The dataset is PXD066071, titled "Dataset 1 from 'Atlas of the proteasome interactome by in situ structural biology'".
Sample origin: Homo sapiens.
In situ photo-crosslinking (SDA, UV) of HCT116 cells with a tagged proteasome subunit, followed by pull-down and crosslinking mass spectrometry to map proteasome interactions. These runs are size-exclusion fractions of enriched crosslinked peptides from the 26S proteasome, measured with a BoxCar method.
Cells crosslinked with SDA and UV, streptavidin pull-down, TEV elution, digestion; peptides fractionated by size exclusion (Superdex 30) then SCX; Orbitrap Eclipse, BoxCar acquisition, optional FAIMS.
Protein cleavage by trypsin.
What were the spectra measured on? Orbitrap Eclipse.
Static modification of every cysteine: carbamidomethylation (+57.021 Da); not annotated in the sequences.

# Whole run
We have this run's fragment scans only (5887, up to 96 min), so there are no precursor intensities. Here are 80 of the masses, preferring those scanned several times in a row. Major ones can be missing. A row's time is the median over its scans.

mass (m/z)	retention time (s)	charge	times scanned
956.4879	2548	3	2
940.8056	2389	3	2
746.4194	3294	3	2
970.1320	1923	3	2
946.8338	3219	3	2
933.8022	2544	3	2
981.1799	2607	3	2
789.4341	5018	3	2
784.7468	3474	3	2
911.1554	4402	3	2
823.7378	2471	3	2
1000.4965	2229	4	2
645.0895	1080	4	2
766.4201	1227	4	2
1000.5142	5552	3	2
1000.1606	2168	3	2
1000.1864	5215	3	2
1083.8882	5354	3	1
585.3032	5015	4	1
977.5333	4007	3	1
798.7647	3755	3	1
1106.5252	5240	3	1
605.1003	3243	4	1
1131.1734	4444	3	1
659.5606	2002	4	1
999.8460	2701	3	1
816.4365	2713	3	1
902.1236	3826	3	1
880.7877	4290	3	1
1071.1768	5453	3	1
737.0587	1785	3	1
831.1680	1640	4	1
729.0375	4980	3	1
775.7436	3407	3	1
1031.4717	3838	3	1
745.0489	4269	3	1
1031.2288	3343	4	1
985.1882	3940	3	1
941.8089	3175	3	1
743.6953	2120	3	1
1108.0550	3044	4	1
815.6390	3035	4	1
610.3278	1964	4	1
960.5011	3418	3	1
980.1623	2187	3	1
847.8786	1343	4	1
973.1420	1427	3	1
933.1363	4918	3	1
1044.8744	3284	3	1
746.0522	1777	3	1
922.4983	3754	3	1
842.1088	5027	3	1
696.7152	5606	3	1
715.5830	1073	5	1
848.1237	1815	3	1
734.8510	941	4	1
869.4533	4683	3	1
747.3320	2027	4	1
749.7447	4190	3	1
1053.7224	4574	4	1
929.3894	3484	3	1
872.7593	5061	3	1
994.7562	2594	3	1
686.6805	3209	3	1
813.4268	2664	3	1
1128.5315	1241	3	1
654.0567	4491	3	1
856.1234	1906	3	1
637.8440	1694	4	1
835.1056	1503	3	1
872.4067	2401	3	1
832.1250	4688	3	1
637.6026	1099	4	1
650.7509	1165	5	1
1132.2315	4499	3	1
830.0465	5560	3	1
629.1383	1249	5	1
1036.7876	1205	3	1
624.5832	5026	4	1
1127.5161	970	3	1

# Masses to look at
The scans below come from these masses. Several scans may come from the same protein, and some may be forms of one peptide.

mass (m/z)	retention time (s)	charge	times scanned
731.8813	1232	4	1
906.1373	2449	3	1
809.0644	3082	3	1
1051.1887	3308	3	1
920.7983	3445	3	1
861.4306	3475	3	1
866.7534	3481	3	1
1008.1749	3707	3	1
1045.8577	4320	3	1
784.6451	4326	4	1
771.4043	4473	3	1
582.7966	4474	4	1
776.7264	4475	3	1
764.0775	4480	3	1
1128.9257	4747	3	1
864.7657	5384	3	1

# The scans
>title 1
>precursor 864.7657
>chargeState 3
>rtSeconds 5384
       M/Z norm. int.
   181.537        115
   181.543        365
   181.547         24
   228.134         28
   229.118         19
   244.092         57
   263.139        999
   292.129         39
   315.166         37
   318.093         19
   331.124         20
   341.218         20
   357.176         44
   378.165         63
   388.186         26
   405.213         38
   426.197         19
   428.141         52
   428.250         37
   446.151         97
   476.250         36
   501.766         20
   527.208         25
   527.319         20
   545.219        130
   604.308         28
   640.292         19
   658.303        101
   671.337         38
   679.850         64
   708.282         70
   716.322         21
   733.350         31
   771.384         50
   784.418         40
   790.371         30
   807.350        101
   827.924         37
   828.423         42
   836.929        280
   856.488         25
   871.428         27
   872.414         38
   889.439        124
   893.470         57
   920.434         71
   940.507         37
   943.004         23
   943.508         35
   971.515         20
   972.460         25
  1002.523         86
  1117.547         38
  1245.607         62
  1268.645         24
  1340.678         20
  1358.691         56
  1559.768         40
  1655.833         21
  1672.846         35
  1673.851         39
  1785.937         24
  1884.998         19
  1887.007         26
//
ID: QYLAQEGVIDQISNIIVGADSDPF [99%]
Protein: 26S proteasome non-ATPase regulatory subunit 5 (PSMD5, Q16401)
Ions assigned:
| m/z | ion |
|---|---|
| 263.14 | y2 |
| 889.44 | b8 |
| 807.35 | y8 |
| 1002.52 | b9 |
| 920.43 | y9 |
| 708.28 | y7 |
| 378.17 | y3 |
| 1245.61 | b11 |
| 244.09 | DQ internal |
| 1358.69 | b12 |
| 357.18 | IDQ internal |
| 1559.77 | b14 |
| 1673.85 | b15 M+1 |
| 292.13 | b2 |
| 1117.55 | b10 |
| 872.41 | b8-NH3 |
| 405.21 | b3 |
| 428.25 | ISNI internal |
| 315.17 | ISN internal |
| 476.25 | b4 |
| 1672.85 | b15 |
| 733.35 | b6 |
| 790.37 | b7 |
| 604.31 | b5 |
| 228.13 | NI internal |
| 871.43 | b8-H2O |
| 388.19 | b3-NH3 |
| 1785.94 | b16 |
| 1655.83 | b15-NH3 |
| 716.32 | b6-NH3 |
| 331.12 | GADS internal |
| 341.22 | NII internal |
| 1340.68 | b12-H2O |
| 1885.00 | b17 |
| 318.09 | DSD internal |
| 229.12 | ID internal |

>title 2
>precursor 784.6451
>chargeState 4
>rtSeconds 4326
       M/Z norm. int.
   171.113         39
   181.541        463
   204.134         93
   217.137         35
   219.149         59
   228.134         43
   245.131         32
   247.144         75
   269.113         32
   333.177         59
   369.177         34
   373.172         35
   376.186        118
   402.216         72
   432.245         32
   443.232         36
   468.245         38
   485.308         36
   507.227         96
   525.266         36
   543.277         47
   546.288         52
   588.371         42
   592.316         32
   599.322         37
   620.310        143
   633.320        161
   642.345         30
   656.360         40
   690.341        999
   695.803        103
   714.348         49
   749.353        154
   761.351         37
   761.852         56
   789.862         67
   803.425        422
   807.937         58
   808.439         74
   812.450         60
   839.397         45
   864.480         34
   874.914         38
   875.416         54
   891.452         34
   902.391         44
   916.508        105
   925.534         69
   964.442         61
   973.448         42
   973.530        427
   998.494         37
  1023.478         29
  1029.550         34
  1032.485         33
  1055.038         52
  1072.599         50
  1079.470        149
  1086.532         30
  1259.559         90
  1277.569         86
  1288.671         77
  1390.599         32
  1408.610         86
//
ID: VFEMIESQDPTMIGVAVDTVGILGSNVEGK [99%]
Protein: 26S proteasome non-ATPase regulatory subunit 5 (PSMD5, Q16401)
Ions assigned:
| m/z | ion |
|---|---|
| 690.34 | y7 |
| 973.53 | y10 |
| 803.43 | y8 |
| 633.32 | y6 |
| 749.35 | b6 |
| 1079.47 | b9 |
| 620.31 | b5 |
| 376.19 | b3 |
| 916.51 | y9 |
| 507.23 | b4 |
| 204.13 | y2 |
| 1259.56 | b11-H2O |
| 1277.57 | b11 |
| 1408.61 | b12 |
| 1288.67 | y13 |
| 247.14 | b2 |
| 808.44 | y17 2+ M+1 |
| 402.22 | y8 2+ |
| 964.44 | b8 |
| 219.15 | a2 |
| 333.18 | y3 |
| 807.94 | y17 2+ |
| 546.29 | y5 |
| 1072.60 | y11 |
| 228.13 | GVA internal |
| 171.11 | IG internal |
| 599.32 | PTMIGV internal |
| 443.23 | PTMI internal |
| 373.17 | DTVG internal |
| 217.14 | MI-CO internal |
| 864.48 | y18 2+ |
| 1390.60 | b12-H2O |
| 592.32 | a5 |
| 245.13 | MI internal |
| 432.25 | y4 |

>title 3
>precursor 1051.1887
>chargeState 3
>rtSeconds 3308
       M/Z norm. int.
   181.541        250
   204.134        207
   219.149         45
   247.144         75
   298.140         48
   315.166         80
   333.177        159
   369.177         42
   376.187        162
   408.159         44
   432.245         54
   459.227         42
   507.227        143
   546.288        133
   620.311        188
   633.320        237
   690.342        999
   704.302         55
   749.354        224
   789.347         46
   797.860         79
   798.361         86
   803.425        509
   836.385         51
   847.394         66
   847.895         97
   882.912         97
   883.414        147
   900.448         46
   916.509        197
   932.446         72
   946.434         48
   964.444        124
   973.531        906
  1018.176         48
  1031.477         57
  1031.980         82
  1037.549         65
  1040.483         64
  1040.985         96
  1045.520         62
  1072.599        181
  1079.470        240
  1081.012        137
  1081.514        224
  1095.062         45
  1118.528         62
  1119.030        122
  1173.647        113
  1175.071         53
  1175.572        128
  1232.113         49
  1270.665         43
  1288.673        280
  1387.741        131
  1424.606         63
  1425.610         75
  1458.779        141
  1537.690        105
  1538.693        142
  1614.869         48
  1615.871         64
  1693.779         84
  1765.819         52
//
Compared with scan 2, the neutral mass is about 15.99 Da heavier. The peaks in common include scan 2's y5, y6, y7, y8, y9, y10, y11 and y13. Shifted by that mass: scan 2's b12 to 1424.61.
ID: VFEMIESQDPTM(+15.99)IGVAVDTVGILGSNVEGK [99%]
Protein: 26S proteasome non-ATPase regulatory subunit 5 (PSMD5, Q16401)
Ions assigned:
| m/z | ion |
|---|---|
| 690.34 | y7 |
| 973.53 | y10 |
| 803.43 | y8 |
| 1288.67 | y13 |
| 1079.47 | b9 |
| 633.32 | y6 |
| 749.35 | b6 |
| 204.13 | y2 |
| 916.51 | y9 |
| 620.31 | b5 |
| 1072.60 | y11 |
| 376.19 | b3 |
| 333.18 | y3 |
| 507.23 | b4 |
| 1538.69 | b13 M+1 |
| 1458.78 | y15 |
| 546.29 | y5 |
| 1387.74 | y14 |
| 964.44 | b8 |
| 1173.65 | y12 |
| 1537.69 | b13 |
| 1693.78 | b15 |
| 315.17 | y3-H2O |
| 1425.61 | b12 M+1 |
| 247.14 | b2 |
| 1615.87 | y17 M+1 |
| 1424.61 | b12 |
| 1045.52 | parent-NH3 3+ |
| 432.25 | y4 |
| 836.39 | b7 |
| 946.43 | b8-H2O |
| 1614.87 | y17 |
| 219.15 | a2 |
| 408.16 | FEM internal |
| 1270.67 | y13-H2O |
| 459.23 | PTM(+15.99)I internal |

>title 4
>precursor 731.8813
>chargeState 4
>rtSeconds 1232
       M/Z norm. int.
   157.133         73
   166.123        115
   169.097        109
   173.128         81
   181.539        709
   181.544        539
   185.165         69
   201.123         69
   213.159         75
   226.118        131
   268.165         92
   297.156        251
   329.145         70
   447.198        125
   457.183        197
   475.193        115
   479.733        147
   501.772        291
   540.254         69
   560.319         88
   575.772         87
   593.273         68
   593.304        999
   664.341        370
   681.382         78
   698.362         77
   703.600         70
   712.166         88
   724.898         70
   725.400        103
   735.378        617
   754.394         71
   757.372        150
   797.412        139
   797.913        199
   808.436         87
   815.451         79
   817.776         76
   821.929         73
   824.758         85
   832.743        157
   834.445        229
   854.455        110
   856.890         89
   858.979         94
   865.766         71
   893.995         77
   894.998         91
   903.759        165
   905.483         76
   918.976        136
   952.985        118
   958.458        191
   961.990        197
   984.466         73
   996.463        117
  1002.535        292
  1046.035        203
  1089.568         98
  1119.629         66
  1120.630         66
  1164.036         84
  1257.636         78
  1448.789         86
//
ID: GGSSWPGYVRPLPPAAIESPAVAAPAYSR [90%]
Protein: Heat shock protein beta-1 (HSPB1, P04792)
Ions assigned:
| m/z | ion |
|---|---|
| 593.30 | y5 |
| 735.38 | y7 |
| 664.34 | y6 |
| 1002.54 | y10 |
| 501.77 | y10 2+ |
| 297.16 | y5 2+ |
| 834.45 | y8 |
| 1046.04 | b21 2+ |
| 797.91 | b16 2+ M+1 |
| 457.18 | b5-H2O |
| 961.99 | b19 2+ |
| 797.41 | b16 2+ |
| 447.20 | a5 |
| 952.99 | b19-H2O 2+ |
| 475.19 | b5 |
| 169.10 | PA internal |
| 1089.57 | y11 |
| 268.17 | PAV internal |
| 1257.64 | b12 |
| 905.48 | y9 |

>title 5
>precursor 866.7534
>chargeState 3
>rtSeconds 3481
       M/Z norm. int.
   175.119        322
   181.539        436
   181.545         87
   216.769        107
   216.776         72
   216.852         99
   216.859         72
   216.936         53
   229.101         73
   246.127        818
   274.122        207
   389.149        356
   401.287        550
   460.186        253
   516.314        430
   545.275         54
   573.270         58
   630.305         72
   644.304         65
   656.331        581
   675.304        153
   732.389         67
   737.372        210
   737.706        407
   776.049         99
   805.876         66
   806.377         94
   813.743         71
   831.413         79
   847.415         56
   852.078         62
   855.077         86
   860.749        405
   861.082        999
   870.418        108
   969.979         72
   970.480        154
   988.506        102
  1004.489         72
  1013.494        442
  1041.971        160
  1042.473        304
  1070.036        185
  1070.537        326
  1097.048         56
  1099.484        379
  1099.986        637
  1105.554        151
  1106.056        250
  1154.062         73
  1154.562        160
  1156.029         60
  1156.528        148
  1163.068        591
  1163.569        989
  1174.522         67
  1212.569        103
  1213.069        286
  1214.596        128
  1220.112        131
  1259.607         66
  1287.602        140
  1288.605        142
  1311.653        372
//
ID: unidentified

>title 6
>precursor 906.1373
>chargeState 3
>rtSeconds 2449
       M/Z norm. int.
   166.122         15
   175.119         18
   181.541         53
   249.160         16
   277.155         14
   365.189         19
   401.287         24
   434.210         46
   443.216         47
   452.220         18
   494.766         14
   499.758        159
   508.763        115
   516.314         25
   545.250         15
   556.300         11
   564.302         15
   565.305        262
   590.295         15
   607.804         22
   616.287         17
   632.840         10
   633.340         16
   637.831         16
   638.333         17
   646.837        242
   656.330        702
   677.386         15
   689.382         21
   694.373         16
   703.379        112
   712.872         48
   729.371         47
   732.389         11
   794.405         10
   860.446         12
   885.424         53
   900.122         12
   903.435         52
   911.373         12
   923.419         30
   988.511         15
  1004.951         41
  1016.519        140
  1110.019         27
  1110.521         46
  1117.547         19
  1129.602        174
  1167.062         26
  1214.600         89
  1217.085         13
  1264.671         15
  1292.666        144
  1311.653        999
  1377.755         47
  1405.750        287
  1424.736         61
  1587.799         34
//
ID: RCLDAISSLLYLPPEQQTDDLLR [99%]
Protein: 26S proteasome non-ATPase regulatory subunit 5 (PSMD5, Q16401)
Ions assigned:
| m/z | ion |
|---|---|
| 1311.65 | y11 |
| 656.33 | y11 2+ |
| 1405.75 | b12 |
| 565.31 | b10 2+ |
| 646.84 | b11 2+ |
| 1129.60 | b10 |
| 499.76 | b9-H2O 2+ |
| 1292.67 | b11 |
| 1016.52 | b9 |
| 508.76 | b9 2+ |
| 703.38 | b12 2+ |
| 1214.60 | y10 |
| 1424.74 | y12 |
| 885.42 | b8-H2O |
| 903.44 | b8 |
| 712.87 | y12 2+ |
| 443.22 | b8-H2O 2+ |
| 1377.76 | a12 |
| 729.37 | b6 |
| 1587.80 | y13 |
| 516.31 | y4 |
| 401.29 | y3 |
| 607.80 | y10 2+ |
| 1117.55 | y9 |
| 365.19 | b6 2+ |
| 175.12 | y1 |
| 452.22 | b8 2+ |
| 616.29 | b5 |
| 638.33 | b11-H2O 2+ M+1 |
| 249.16 | LY-CO internal |
| 637.83 | b11-H2O 2+ |
| 694.37 | b12-H2O 2+ |
| 545.25 | b4 |
| 988.51 | y8 |
| 1264.67 | a11 |
| 277.16 | LY internal |
| 860.45 | y7 |
| 556.30 | b10-H2O 2+ |
| 732.39 | y6 |
| 794.41 | y13 2+ |

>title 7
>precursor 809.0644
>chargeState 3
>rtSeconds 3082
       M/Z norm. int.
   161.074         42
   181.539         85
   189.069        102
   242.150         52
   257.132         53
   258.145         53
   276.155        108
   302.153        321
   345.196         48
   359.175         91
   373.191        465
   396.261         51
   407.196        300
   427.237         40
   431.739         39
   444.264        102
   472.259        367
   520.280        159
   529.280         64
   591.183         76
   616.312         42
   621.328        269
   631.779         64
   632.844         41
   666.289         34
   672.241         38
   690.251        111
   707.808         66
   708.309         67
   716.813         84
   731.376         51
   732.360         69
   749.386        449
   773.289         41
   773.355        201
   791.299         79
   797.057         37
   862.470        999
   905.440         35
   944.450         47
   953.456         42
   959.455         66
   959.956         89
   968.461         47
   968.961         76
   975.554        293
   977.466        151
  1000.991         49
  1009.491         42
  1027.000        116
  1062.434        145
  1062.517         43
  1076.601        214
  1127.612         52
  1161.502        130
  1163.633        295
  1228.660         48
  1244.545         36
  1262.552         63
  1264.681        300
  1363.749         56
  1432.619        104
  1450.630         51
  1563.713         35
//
ID: TKWDHFGSNFETLSVWITEK [90%]
Protein: Nesprin-1 (SYNE1, Q8NF91)
Ions assigned:
| m/z | ion |
|---|---|
| 862.47 | y7 |
| 373.19 | SVW internal |
| 975.55 | y8 |
| 1076.60 | y9 |
| 773.36 | b13-H2O 2+ |
| 276.16 | y2 |
| 1432.62 | b12-H2O |
| 959.96 | b16-NH3 2+ |
| 716.81 | b12-H2O 2+ |
| 968.96 | b16 2+ M+1 |
| 959.46 | b8 |
| 258.15 | y2-H2O |
| 1450.63 | b12 |
| 968.46 | b16 2+ |
| 431.74 | y7 2+ |
| 1563.71 | b13 |
| 666.29 | b11-H2O 2+ |

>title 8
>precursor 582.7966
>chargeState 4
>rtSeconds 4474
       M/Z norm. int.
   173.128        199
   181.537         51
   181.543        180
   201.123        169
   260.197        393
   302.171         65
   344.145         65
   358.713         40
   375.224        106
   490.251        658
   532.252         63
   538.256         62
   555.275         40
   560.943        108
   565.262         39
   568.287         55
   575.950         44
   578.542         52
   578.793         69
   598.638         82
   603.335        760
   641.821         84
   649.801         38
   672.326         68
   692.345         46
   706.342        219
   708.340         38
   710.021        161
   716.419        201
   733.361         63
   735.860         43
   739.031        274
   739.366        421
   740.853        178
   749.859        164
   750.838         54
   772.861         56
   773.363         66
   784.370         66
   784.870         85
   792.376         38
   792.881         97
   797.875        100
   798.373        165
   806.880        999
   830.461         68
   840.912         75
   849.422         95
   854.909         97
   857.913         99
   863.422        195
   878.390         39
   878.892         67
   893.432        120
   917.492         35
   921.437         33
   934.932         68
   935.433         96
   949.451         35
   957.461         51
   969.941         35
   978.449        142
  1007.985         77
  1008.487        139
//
ID: ISLTQAGLEALFESNLLDDLK plus a calcium ion in place of two protons (+37.947 Da), site not determined [90%]
Protein: 26S proteasome non-ATPase regulatory subunit 5 (PSMD5, Q16401)
Ions assigned:
| m/z | ion |
|---|---|
| 603.34 | y5 |
| 490.25 | y4 |
| 260.20 | y2 |
| 716.42 | y6 |
| 173.13 | a2 |
| 201.12 | b2 |
| 1008.49 | y18 2+ M+1 |
| 893.43 | y16 2+ |
| 375.22 | y3 |
| 857.91 | y15 2+ |
| 1007.99 | y18 2+ |
| 578.79 | parent-NH3 4+ M+1 |
| 830.46 | y7 |
| 773.36 | y13 2+ M+1 |
| 344.15 | LDD internal |
| 302.17 | y5 2+ |
| 772.86 | y13 2+ |
| 578.54 | parent-NH3 4+ |
| 957.46 | y17 2+ |
| 358.71 | y6 2+ |
| 917.49 | y8 |

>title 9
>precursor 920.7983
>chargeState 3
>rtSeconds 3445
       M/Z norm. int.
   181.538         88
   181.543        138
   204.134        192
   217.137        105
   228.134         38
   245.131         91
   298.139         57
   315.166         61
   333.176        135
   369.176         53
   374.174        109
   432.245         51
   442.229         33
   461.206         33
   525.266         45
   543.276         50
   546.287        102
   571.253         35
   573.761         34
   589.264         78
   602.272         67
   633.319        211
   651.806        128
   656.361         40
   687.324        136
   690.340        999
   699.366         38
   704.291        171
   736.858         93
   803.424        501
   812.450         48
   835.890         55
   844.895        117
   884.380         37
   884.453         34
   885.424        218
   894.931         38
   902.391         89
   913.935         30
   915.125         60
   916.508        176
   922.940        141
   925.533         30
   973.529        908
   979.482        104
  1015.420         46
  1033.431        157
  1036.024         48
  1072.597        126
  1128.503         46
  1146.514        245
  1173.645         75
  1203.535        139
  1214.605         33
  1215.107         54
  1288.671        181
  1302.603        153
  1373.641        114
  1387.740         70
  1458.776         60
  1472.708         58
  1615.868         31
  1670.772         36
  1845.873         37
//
Compared with scan 2, this peptide measures about 375.18 Da lighter. Recurring here: scan 2's y5, y6, y7, y8, y9, y10, y11 and y13. Shifted by that mass: that scan's b5 to 245.13 (b2 here), b6 to 374.17 (b3 here), b8 to 589.26 (b5 here), b9 to 704.29 (b6 here), b11 to 902.39 (b8 here).
ID: MIESQDPTMIGVAVDTVGILGSNVEGK [99%]
Protein: 26S proteasome non-ATPase regulatory subunit 5 (PSMD5, Q16401)
Ions assigned:
| m/z | ion |
|---|---|
| 690.34 | y7 |
| 973.53 | y10 |
| 803.42 | y8 |
| 1146.51 | b10 |
| 633.32 | y6 |
| 204.13 | y2 |
| 1288.67 | y13 |
| 916.51 | y9 |
| 704.29 | b6 |
| 1033.43 | b9 |
| 1302.60 | b12 |
| 1203.54 | b11 |
| 333.18 | y3 |
| 1072.60 | y11 |
| 1373.64 | b13 |
| 374.17 | b3 |
| 217.14 | a2 |
| 546.29 | y5 |
| 245.13 | b2 |
| 902.39 | b8 |
| 589.26 | b5 |
| 1173.65 | y12 |
| 1387.74 | y14 |
| 315.17 | y3-H2O |
| 1458.78 | y15 |
| 915.13 | parent-NH3 3+ |
| 1472.71 | b14 |
| 432.25 | y4 |
| 1128.50 | b10-H2O |
| 1015.42 | b9-H2O |
| 228.13 | GVA internal |
| 884.38 | b8-H2O |
| 1670.77 | b16-H2O |
| 571.25 | b5-H2O |
| 461.21 | b4 |

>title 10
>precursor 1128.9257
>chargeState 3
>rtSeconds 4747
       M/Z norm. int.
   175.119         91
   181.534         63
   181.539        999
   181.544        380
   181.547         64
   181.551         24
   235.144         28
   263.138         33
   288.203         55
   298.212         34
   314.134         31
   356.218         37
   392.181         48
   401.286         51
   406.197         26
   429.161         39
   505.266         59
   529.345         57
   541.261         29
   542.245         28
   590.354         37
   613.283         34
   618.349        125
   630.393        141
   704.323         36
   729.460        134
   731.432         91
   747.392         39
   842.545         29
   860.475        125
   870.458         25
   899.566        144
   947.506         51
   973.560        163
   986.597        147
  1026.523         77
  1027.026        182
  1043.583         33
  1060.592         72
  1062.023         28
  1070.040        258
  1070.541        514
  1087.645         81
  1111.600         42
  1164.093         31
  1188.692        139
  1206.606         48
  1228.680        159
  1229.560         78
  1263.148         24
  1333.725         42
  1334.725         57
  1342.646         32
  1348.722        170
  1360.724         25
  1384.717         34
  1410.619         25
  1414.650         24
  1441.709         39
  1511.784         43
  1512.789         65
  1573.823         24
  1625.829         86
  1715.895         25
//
ID: VYELIIEISSVSPESLNYCTTSGLVTQLLR [99%]
Protein: 26S proteasome non-ATPase regulatory subunit 5 (PSMD5, Q16401)
Ions assigned:
| m/z | ion |
|---|---|
| 1070.54 | y19 2+ M+1 |
| 1070.04 | y19 2+ |
| 1027.03 | y18 2+ M+1 |
| 1348.72 | y12 |
| 973.56 | b8 |
| 1228.68 | b11-H2O |
| 986.60 | y9 |
| 899.57 | y8 |
| 630.39 | y5 |
| 1188.69 | y11 |
| 729.46 | y6 |
| 860.48 | b7 |
| 618.35 | b5 |
| 731.43 | b6 |
| 175.12 | y1 |
| 1625.83 | y14 |
| 1087.65 | y10 |
| 1026.52 | y18 2+ |
| 1060.59 | b9 |
| 1512.79 | y13 M+1 |
| 505.27 | b4 |
| 1334.73 | b12 M+1 |
| 529.35 | y4 |
| 288.20 | y2 |
| 401.29 | y3 |
| 1206.61 | y22 2+ |
| 392.18 | b3 |
| 1511.78 | y13 |
| 1333.73 | b12 |
| 747.39 | y13-H2O 2+ |
| 590.35 | a5 |
| 356.22 | ELI internal |
| 704.32 | PESLNY internal |
| 263.14 | b2 |
| 314.13 | SPE internal |
| 541.26 | PESLN internal |
| 842.55 | y7 |
| 235.14 | a2 |
| 406.20 | YEL internal |
| 1263.15 | y23 2+ |

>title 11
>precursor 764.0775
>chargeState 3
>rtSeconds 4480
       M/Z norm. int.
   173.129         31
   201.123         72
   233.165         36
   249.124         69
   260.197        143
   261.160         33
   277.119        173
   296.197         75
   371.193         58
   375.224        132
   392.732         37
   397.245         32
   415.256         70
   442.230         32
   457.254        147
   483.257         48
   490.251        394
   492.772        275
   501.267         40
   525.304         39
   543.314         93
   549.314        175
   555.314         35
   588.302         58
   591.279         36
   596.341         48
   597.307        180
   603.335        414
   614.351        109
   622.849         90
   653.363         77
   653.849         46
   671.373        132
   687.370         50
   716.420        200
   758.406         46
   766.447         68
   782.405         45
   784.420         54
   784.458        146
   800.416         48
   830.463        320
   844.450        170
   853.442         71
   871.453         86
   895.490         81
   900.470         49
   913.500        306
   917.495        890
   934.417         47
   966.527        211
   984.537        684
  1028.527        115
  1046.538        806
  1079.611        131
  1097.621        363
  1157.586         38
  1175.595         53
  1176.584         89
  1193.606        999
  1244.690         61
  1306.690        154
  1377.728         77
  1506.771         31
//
Compared with scan 8, this peptide measures about 37.95 Da lighter. Recurring here: scan 8's b2, y2, y3, y4, y5, y6, y7 and y8.
ID: ISLTQAGLEALFESNLLDDLK [99%]
Protein: 26S proteasome non-ATPase regulatory subunit 5 (PSMD5, Q16401)
Ions assigned:
| m/z | ion |
|---|---|
| 1193.61 | y10 |
| 917.50 | y8 |
| 1046.54 | y9 |
| 984.54 | b10 |
| 603.34 | y5 |
| 490.25 | y4 |
| 1097.62 | b11 |
| 830.46 | y7 |
| 913.50 | b9 |
| 966.53 | b10-H2O |
| 716.42 | y6 |
| 597.31 | y10 2+ |
| 277.12 | FE internal |
| 1306.69 | y11 |
| 784.46 | b8 |
| 260.20 | y2 |
| 375.22 | y3 |
| 671.37 | b7 |
| 1079.61 | b11-H2O |
| 1028.53 | y9-H2O |
| 614.35 | b6 |
| 543.31 | b5 |
| 1176.58 | y10-NH3 |
| 895.49 | b9-H2O |
| 653.36 | b7-H2O |
| 1377.73 | y12 |
| 296.20 | b3-H2O |
| 201.12 | b2 |
| 415.26 | b4 |
| 249.12 | FE-CO internal |
| 766.45 | b8-H2O |
| 1244.69 | b12 |
| 371.19 | AGLE internal |
| 588.30 | y10-H2O 2+ |
| 1175.60 | y10-H2O |
| 900.47 | y8-NH3 |
| 596.34 | b6-H2O |
| 758.41 | parent-NH3 3+ |
| 653.85 | y11 2+ |
| 525.30 | b5-H2O |
| 233.17 | LF-CO internal |
| 261.16 | LF internal |
| 397.25 | b4-H2O |
| 173.13 | a2 |
| 1506.77 | y13 |

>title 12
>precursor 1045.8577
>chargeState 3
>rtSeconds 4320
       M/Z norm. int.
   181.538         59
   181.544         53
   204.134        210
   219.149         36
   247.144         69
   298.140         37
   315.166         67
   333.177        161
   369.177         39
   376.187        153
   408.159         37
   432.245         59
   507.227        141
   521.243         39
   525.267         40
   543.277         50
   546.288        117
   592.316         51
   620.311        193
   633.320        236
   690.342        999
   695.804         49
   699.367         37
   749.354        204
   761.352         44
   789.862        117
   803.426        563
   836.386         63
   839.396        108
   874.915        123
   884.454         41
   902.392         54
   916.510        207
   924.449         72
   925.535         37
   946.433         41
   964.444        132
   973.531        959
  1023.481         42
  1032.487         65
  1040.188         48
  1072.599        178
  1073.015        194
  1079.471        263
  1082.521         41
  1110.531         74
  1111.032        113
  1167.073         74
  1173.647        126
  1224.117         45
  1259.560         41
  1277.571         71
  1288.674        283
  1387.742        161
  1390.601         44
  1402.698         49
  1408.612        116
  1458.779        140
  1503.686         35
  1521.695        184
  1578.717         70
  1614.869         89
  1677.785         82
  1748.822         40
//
The same neutral mass as scan 2, in a different charge state and at about the same time. Shared peaks include that scan's y5, y6, y7, y8, y9, y10, y11 and y13.
ID: VFEMIESQDPTMIGVAVDTVGILGSNVEGK [99%]
Protein: 26S proteasome non-ATPase regulatory subunit 5 (PSMD5, Q16401)
Ions assigned:
| m/z | ion |
|---|---|
| 690.34 | y7 |
| 973.53 | y10 |
| 803.43 | y8 |
| 1288.67 | y13 |
| 1079.47 | b9 |
| 633.32 | y6 |
| 204.13 | y2 |
| 916.51 | y9 |
| 749.35 | b6 |
| 620.31 | b5 |
| 1521.70 | b13 |
| 1072.60 | y11 |
| 1387.74 | y14 |
| 333.18 | y3 |
| 376.19 | b3 |
| 507.23 | b4 |
| 1458.78 | y15 |
| 964.44 | b8 |
| 1173.65 | y12 |
| 546.29 | y5 |
| 1408.61 | b12 |
| 1614.87 | y17 |
| 1677.79 | b15 |
| 1277.57 | b11 |
| 1578.72 | b14 |
| 247.14 | b2 |
| 315.17 | y3-H2O |
| 836.39 | b7 |
| 432.25 | y4 |
| 592.32 | a5 |
| 1040.19 | parent-NH3 3+ |
| 1390.60 | b12-H2O |
| 946.43 | b8-H2O |
| 1259.56 | b11-H2O |
| 1748.82 | b16 |
| 521.24 | FEMI internal |
| 408.16 | FEM internal |
| 219.15 | a2 |
| 1503.69 | b13-H2O |

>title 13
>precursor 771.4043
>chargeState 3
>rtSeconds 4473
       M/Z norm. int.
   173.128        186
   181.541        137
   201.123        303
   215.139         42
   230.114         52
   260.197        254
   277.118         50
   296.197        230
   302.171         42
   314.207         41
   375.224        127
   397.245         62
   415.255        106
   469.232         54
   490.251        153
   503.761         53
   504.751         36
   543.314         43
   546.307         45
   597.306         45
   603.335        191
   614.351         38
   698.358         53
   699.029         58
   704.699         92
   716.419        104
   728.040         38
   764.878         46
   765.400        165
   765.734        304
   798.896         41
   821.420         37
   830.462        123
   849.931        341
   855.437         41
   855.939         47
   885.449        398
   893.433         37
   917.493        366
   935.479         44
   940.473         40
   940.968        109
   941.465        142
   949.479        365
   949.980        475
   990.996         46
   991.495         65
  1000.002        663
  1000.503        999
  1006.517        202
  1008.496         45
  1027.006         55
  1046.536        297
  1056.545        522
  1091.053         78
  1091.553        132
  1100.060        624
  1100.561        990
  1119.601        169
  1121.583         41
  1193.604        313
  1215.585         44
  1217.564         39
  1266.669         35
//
Relative to scan 11, the neutral mass is about 21.98 Da heavier. Recurring here: that scan's y4, y5, y6, y7, y8, y9, y10 and y10 2+. Moved by the same mass: scan 11's b9 to 935.48, b10 to 1006.52, b11 to 1119.60, b12 to 1266.67.
ID: ISLTQAGLEALFESNLLDDLK plus a sodium ion in place of a proton (+21.982 Da), site not determined [90%]
Protein: 26S proteasome non-ATPase regulatory subunit 5 (PSMD5, Q16401)
Ions assigned:
| m/z | ion |
|---|---|
| 1000.50 | y18 2+ M+1 |
| 1100.56 | y20 2+ M+1 |
| 1000.00 | y18 2+ |
| 1100.06 | y20 2+ |
| 1056.55 | y19 2+ |
| 949.98 | y17 2+ M+1 |
| 885.45 | y16 2+ |
| 917.49 | y8 |
| 949.48 | y17 2+ |
| 849.93 | y15 2+ |
| 1193.60 | y10 |
| 765.73 | parent-NH3 3+ |
| 201.12 | b2 |
| 1046.54 | y9 |
| 260.20 | y2 |
| 296.20 | b3-H2O |
| 1006.52 | b10 |
| 603.34 | y5 |
| 173.13 | a2 |
| 1119.60 | b11 |
| 765.40 | parent-H2O 3+ |
| 490.25 | y4 |
| 941.47 | y17-NH3 2+ M+1 |
| 1091.55 | y20-NH3 2+ |
| 375.22 | y3 |
| 830.46 | y7 |
| 940.97 | y17-NH3 2+ |
| 415.26 | b4 |
| 716.42 | y6 |
| 704.70 | y19 3+ |
| 1091.05 | y20-H2O 2+ |
| 991.50 | y18-NH3 2+ |
| 397.25 | b4-H2O |
| 230.11 | TQ internal |
| 277.12 | FE internal |
| 991.00 | y18-H2O 2+ |
| 764.88 | y13 2+ |
| 597.31 | y10 2+ |
| 935.48 | b9 |
| 543.31 | b5 |
| 215.14 | LT internal |
| 302.17 | y5 2+ |
| 314.21 | b3 |
| 940.47 | y17-H2O 2+ |
| 614.35 | b6 |
| 821.42 | y14 2+ |
| 1266.67 | b12 |

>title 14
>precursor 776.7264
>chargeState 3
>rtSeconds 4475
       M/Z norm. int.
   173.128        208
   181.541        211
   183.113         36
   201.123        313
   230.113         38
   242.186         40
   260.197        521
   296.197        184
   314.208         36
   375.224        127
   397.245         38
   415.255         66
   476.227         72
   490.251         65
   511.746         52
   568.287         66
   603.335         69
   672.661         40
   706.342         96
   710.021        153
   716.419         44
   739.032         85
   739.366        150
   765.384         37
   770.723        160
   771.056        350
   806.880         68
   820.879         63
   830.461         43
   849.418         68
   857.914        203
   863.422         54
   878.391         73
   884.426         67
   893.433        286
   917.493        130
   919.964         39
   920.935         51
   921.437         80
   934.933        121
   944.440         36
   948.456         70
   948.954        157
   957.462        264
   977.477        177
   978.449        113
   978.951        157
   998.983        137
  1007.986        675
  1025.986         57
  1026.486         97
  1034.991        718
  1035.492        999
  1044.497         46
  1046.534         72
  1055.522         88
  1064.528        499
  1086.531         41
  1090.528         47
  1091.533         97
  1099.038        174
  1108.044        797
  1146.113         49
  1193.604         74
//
Same neutral mass as scan 8, at another charge and at about the same time. The peaks in common include scan 8's y5, y6, y7, y8, y15 2+, y16 2+, y17 2+ and y18 2+.
ID: ISLTQAGLEALFESNLLDDLK and a calcium ion in place of two protons (+37.947 Da), position not fixed by the fragments [90%]
Protein: 26S proteasome non-ATPase regulatory subunit 5 (PSMD5, Q16401)
Ions assigned:
| m/z | ion |
|---|---|
| 1108.04 | y20 2+ |
| 1007.99 | y18 2+ |
| 260.20 | y2 |
| 1064.53 | y19 2+ |
| 771.06 | parent-NH3 3+ |
| 201.12 | b2 |
| 893.43 | y16 2+ |
| 957.46 | y17 2+ |
| 173.13 | a2 |
| 857.91 | y15 2+ |
| 296.20 | b3-H2O |
| 1099.04 | y20-H2O 2+ |
| 770.72 | parent-H2O 3+ |
| 948.95 | y17-NH3 2+ |
| 710.02 | y19 3+ |
| 739.37 | y20 3+ M+1 |
| 998.98 | y18-H2O 2+ |
| 917.49 | y8 |
| 375.22 | y3 |
| 1055.52 | y19-H2O 2+ |
| 739.03 | y20 3+ |
| 1193.60 | y10 |
| 1046.53 | y9 |
| 948.46 | y17-H2O 2+ |
| 603.34 | y5 |
| 884.43 | y16-H2O 2+ |
| 415.26 | b4 |
| 490.25 | y4 |
| 716.42 | y6 |
| 830.46 | y7 |
| 242.19 | y2-H2O |
| 230.11 | TQ internal |
| 397.25 | b4-H2O |
| 314.21 | b3 |
| 183.11 | b2-H2O |

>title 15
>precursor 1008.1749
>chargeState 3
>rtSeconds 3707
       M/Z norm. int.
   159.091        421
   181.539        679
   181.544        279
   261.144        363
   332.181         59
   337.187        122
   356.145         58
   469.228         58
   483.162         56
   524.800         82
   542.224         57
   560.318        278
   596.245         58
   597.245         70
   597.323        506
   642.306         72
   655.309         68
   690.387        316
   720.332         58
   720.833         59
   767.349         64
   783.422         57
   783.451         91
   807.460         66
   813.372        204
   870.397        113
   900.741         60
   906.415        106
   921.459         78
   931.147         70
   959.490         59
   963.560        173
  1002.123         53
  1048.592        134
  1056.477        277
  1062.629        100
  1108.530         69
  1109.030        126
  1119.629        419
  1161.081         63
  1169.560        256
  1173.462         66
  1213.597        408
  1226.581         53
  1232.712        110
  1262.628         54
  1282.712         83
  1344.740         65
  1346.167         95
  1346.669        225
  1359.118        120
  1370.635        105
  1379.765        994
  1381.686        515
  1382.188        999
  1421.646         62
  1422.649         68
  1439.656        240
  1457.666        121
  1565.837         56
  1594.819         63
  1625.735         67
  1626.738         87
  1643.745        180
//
ID: LPEEWSQWLGGSSWPGYVRPLPPAAIE [98%]
Protein: Heat shock protein beta-1 (HSPB1, P04792)
Ions assigned:
| m/z | ion |
|---|---|
| 1382.19 | b25 2+ M+1 |
| 1379.77 | y13 |
| 1381.69 | b25 2+ |
| 597.32 | y6 |
| 159.09 | imm W |
| 1213.60 | b21 2+ |
| 261.14 | y2 |
| 690.39 | y13 2+ |
| 1056.48 | b8 |
| 1169.56 | b9 |
| 1439.66 | b13-H2O |
| 1346.67 | b24 2+ M+1 |
| 1643.75 | b14 |
| 963.56 | y9 |
| 1109.03 | b19 2+ M+1 |
| 337.19 | PPAA internal |
| 1457.67 | b13 |
| 870.40 | b7 |
| 1370.64 | b12 |
| 1062.63 | y10 |
| 1346.17 | b24 2+ |
| 1626.74 | b14-H2O M+1 |
| 1282.71 | y12 |
| 1108.53 | b19 2+ |
| 655.31 | b5 |
| 1625.74 | b14-H2O |
| 807.46 | y8 |
| 332.18 | y3 |
| 356.15 | PEE internal |
| 469.23 | b4 |
| 542.22 | PEEW internal |
| 783.42 | y14 2+ |
| 1565.84 | y14 |
| 1226.58 | b10 |

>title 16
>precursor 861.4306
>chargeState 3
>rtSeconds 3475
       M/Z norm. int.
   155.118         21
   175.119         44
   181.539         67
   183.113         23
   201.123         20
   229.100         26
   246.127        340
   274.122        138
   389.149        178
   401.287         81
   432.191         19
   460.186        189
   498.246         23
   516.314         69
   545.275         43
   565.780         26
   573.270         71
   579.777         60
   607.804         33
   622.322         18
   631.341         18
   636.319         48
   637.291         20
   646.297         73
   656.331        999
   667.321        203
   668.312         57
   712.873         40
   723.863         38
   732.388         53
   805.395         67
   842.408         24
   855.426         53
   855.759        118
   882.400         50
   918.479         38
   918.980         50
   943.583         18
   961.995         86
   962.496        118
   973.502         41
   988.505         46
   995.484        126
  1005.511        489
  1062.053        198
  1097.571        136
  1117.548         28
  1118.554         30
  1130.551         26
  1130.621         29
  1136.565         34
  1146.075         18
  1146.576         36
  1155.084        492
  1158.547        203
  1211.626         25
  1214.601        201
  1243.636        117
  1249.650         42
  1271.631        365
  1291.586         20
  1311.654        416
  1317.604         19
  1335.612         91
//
ID: unknown

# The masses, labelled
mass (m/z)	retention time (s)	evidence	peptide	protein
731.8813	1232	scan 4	GGSSWPGYVRPLPPAAIESPAVAAPAYSR	HSPB1
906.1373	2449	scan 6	RCLDAISSLLYLPPEQQTDDLLR	PSMD5
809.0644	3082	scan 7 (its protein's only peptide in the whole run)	TKWDHFGSNFETLSVWITEK	SYNE1 (rests on one peptide)
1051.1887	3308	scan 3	VFEMIESQDPTM(+15.99)IGVAVDTVGILGSNVEGK	PSMD5
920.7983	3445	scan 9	MIESQDPTMIGVAVDTVGILGSNVEGK	PSMD5
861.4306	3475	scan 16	unlabelled	-
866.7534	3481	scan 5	unlabelled	-
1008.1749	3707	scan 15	LPEEWSQWLGGSSWPGYVRPLPPAAIE	HSPB1
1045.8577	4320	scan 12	VFEMIESQDPTMIGVAVDTVGILGSNVEGK	PSMD5
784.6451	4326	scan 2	VFEMIESQDPTMIGVAVDTVGILGSNVEGK	PSMD5
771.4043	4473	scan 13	ISLTQAGLEALFESNLLDDLK, carrying a sodium ion in place of a proton (+21.982 Da) at an undetermined site	PSMD5
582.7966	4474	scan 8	ISLTQAGLEALFESNLLDDLK with a calcium ion in place of two protons (+37.947 Da); the site is not settled	PSMD5
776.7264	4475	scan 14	ISLTQAGLEALFESNLLDDLK with a calcium ion in place of two protons (+37.947 Da); the site is not settled	PSMD5
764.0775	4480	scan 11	ISLTQAGLEALFESNLLDDLK	PSMD5
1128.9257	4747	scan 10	VYELIIEISSVSPESLNYCTTSGLVTQLLR	PSMD5
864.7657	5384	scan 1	QYLAQEGVIDQISNIIVGADSDPF	PSMD5

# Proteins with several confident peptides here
- Scans 1, 2, 3, 6, 8, 9, 10, 11, 12, 13 and 14: 6 peptides of 26S proteasome non-ATPase regulatory subunit 5 (PSMD5, Q16401). These scans cover residues 152-172, 185-214, 242-265, 300-329 and 360-382 of its 504 residues.
- Scans 4 and 15: 2 peptides of Heat shock protein beta-1 (HSPB1, P04792). These scans cover residues 38-75 of its 205 residues.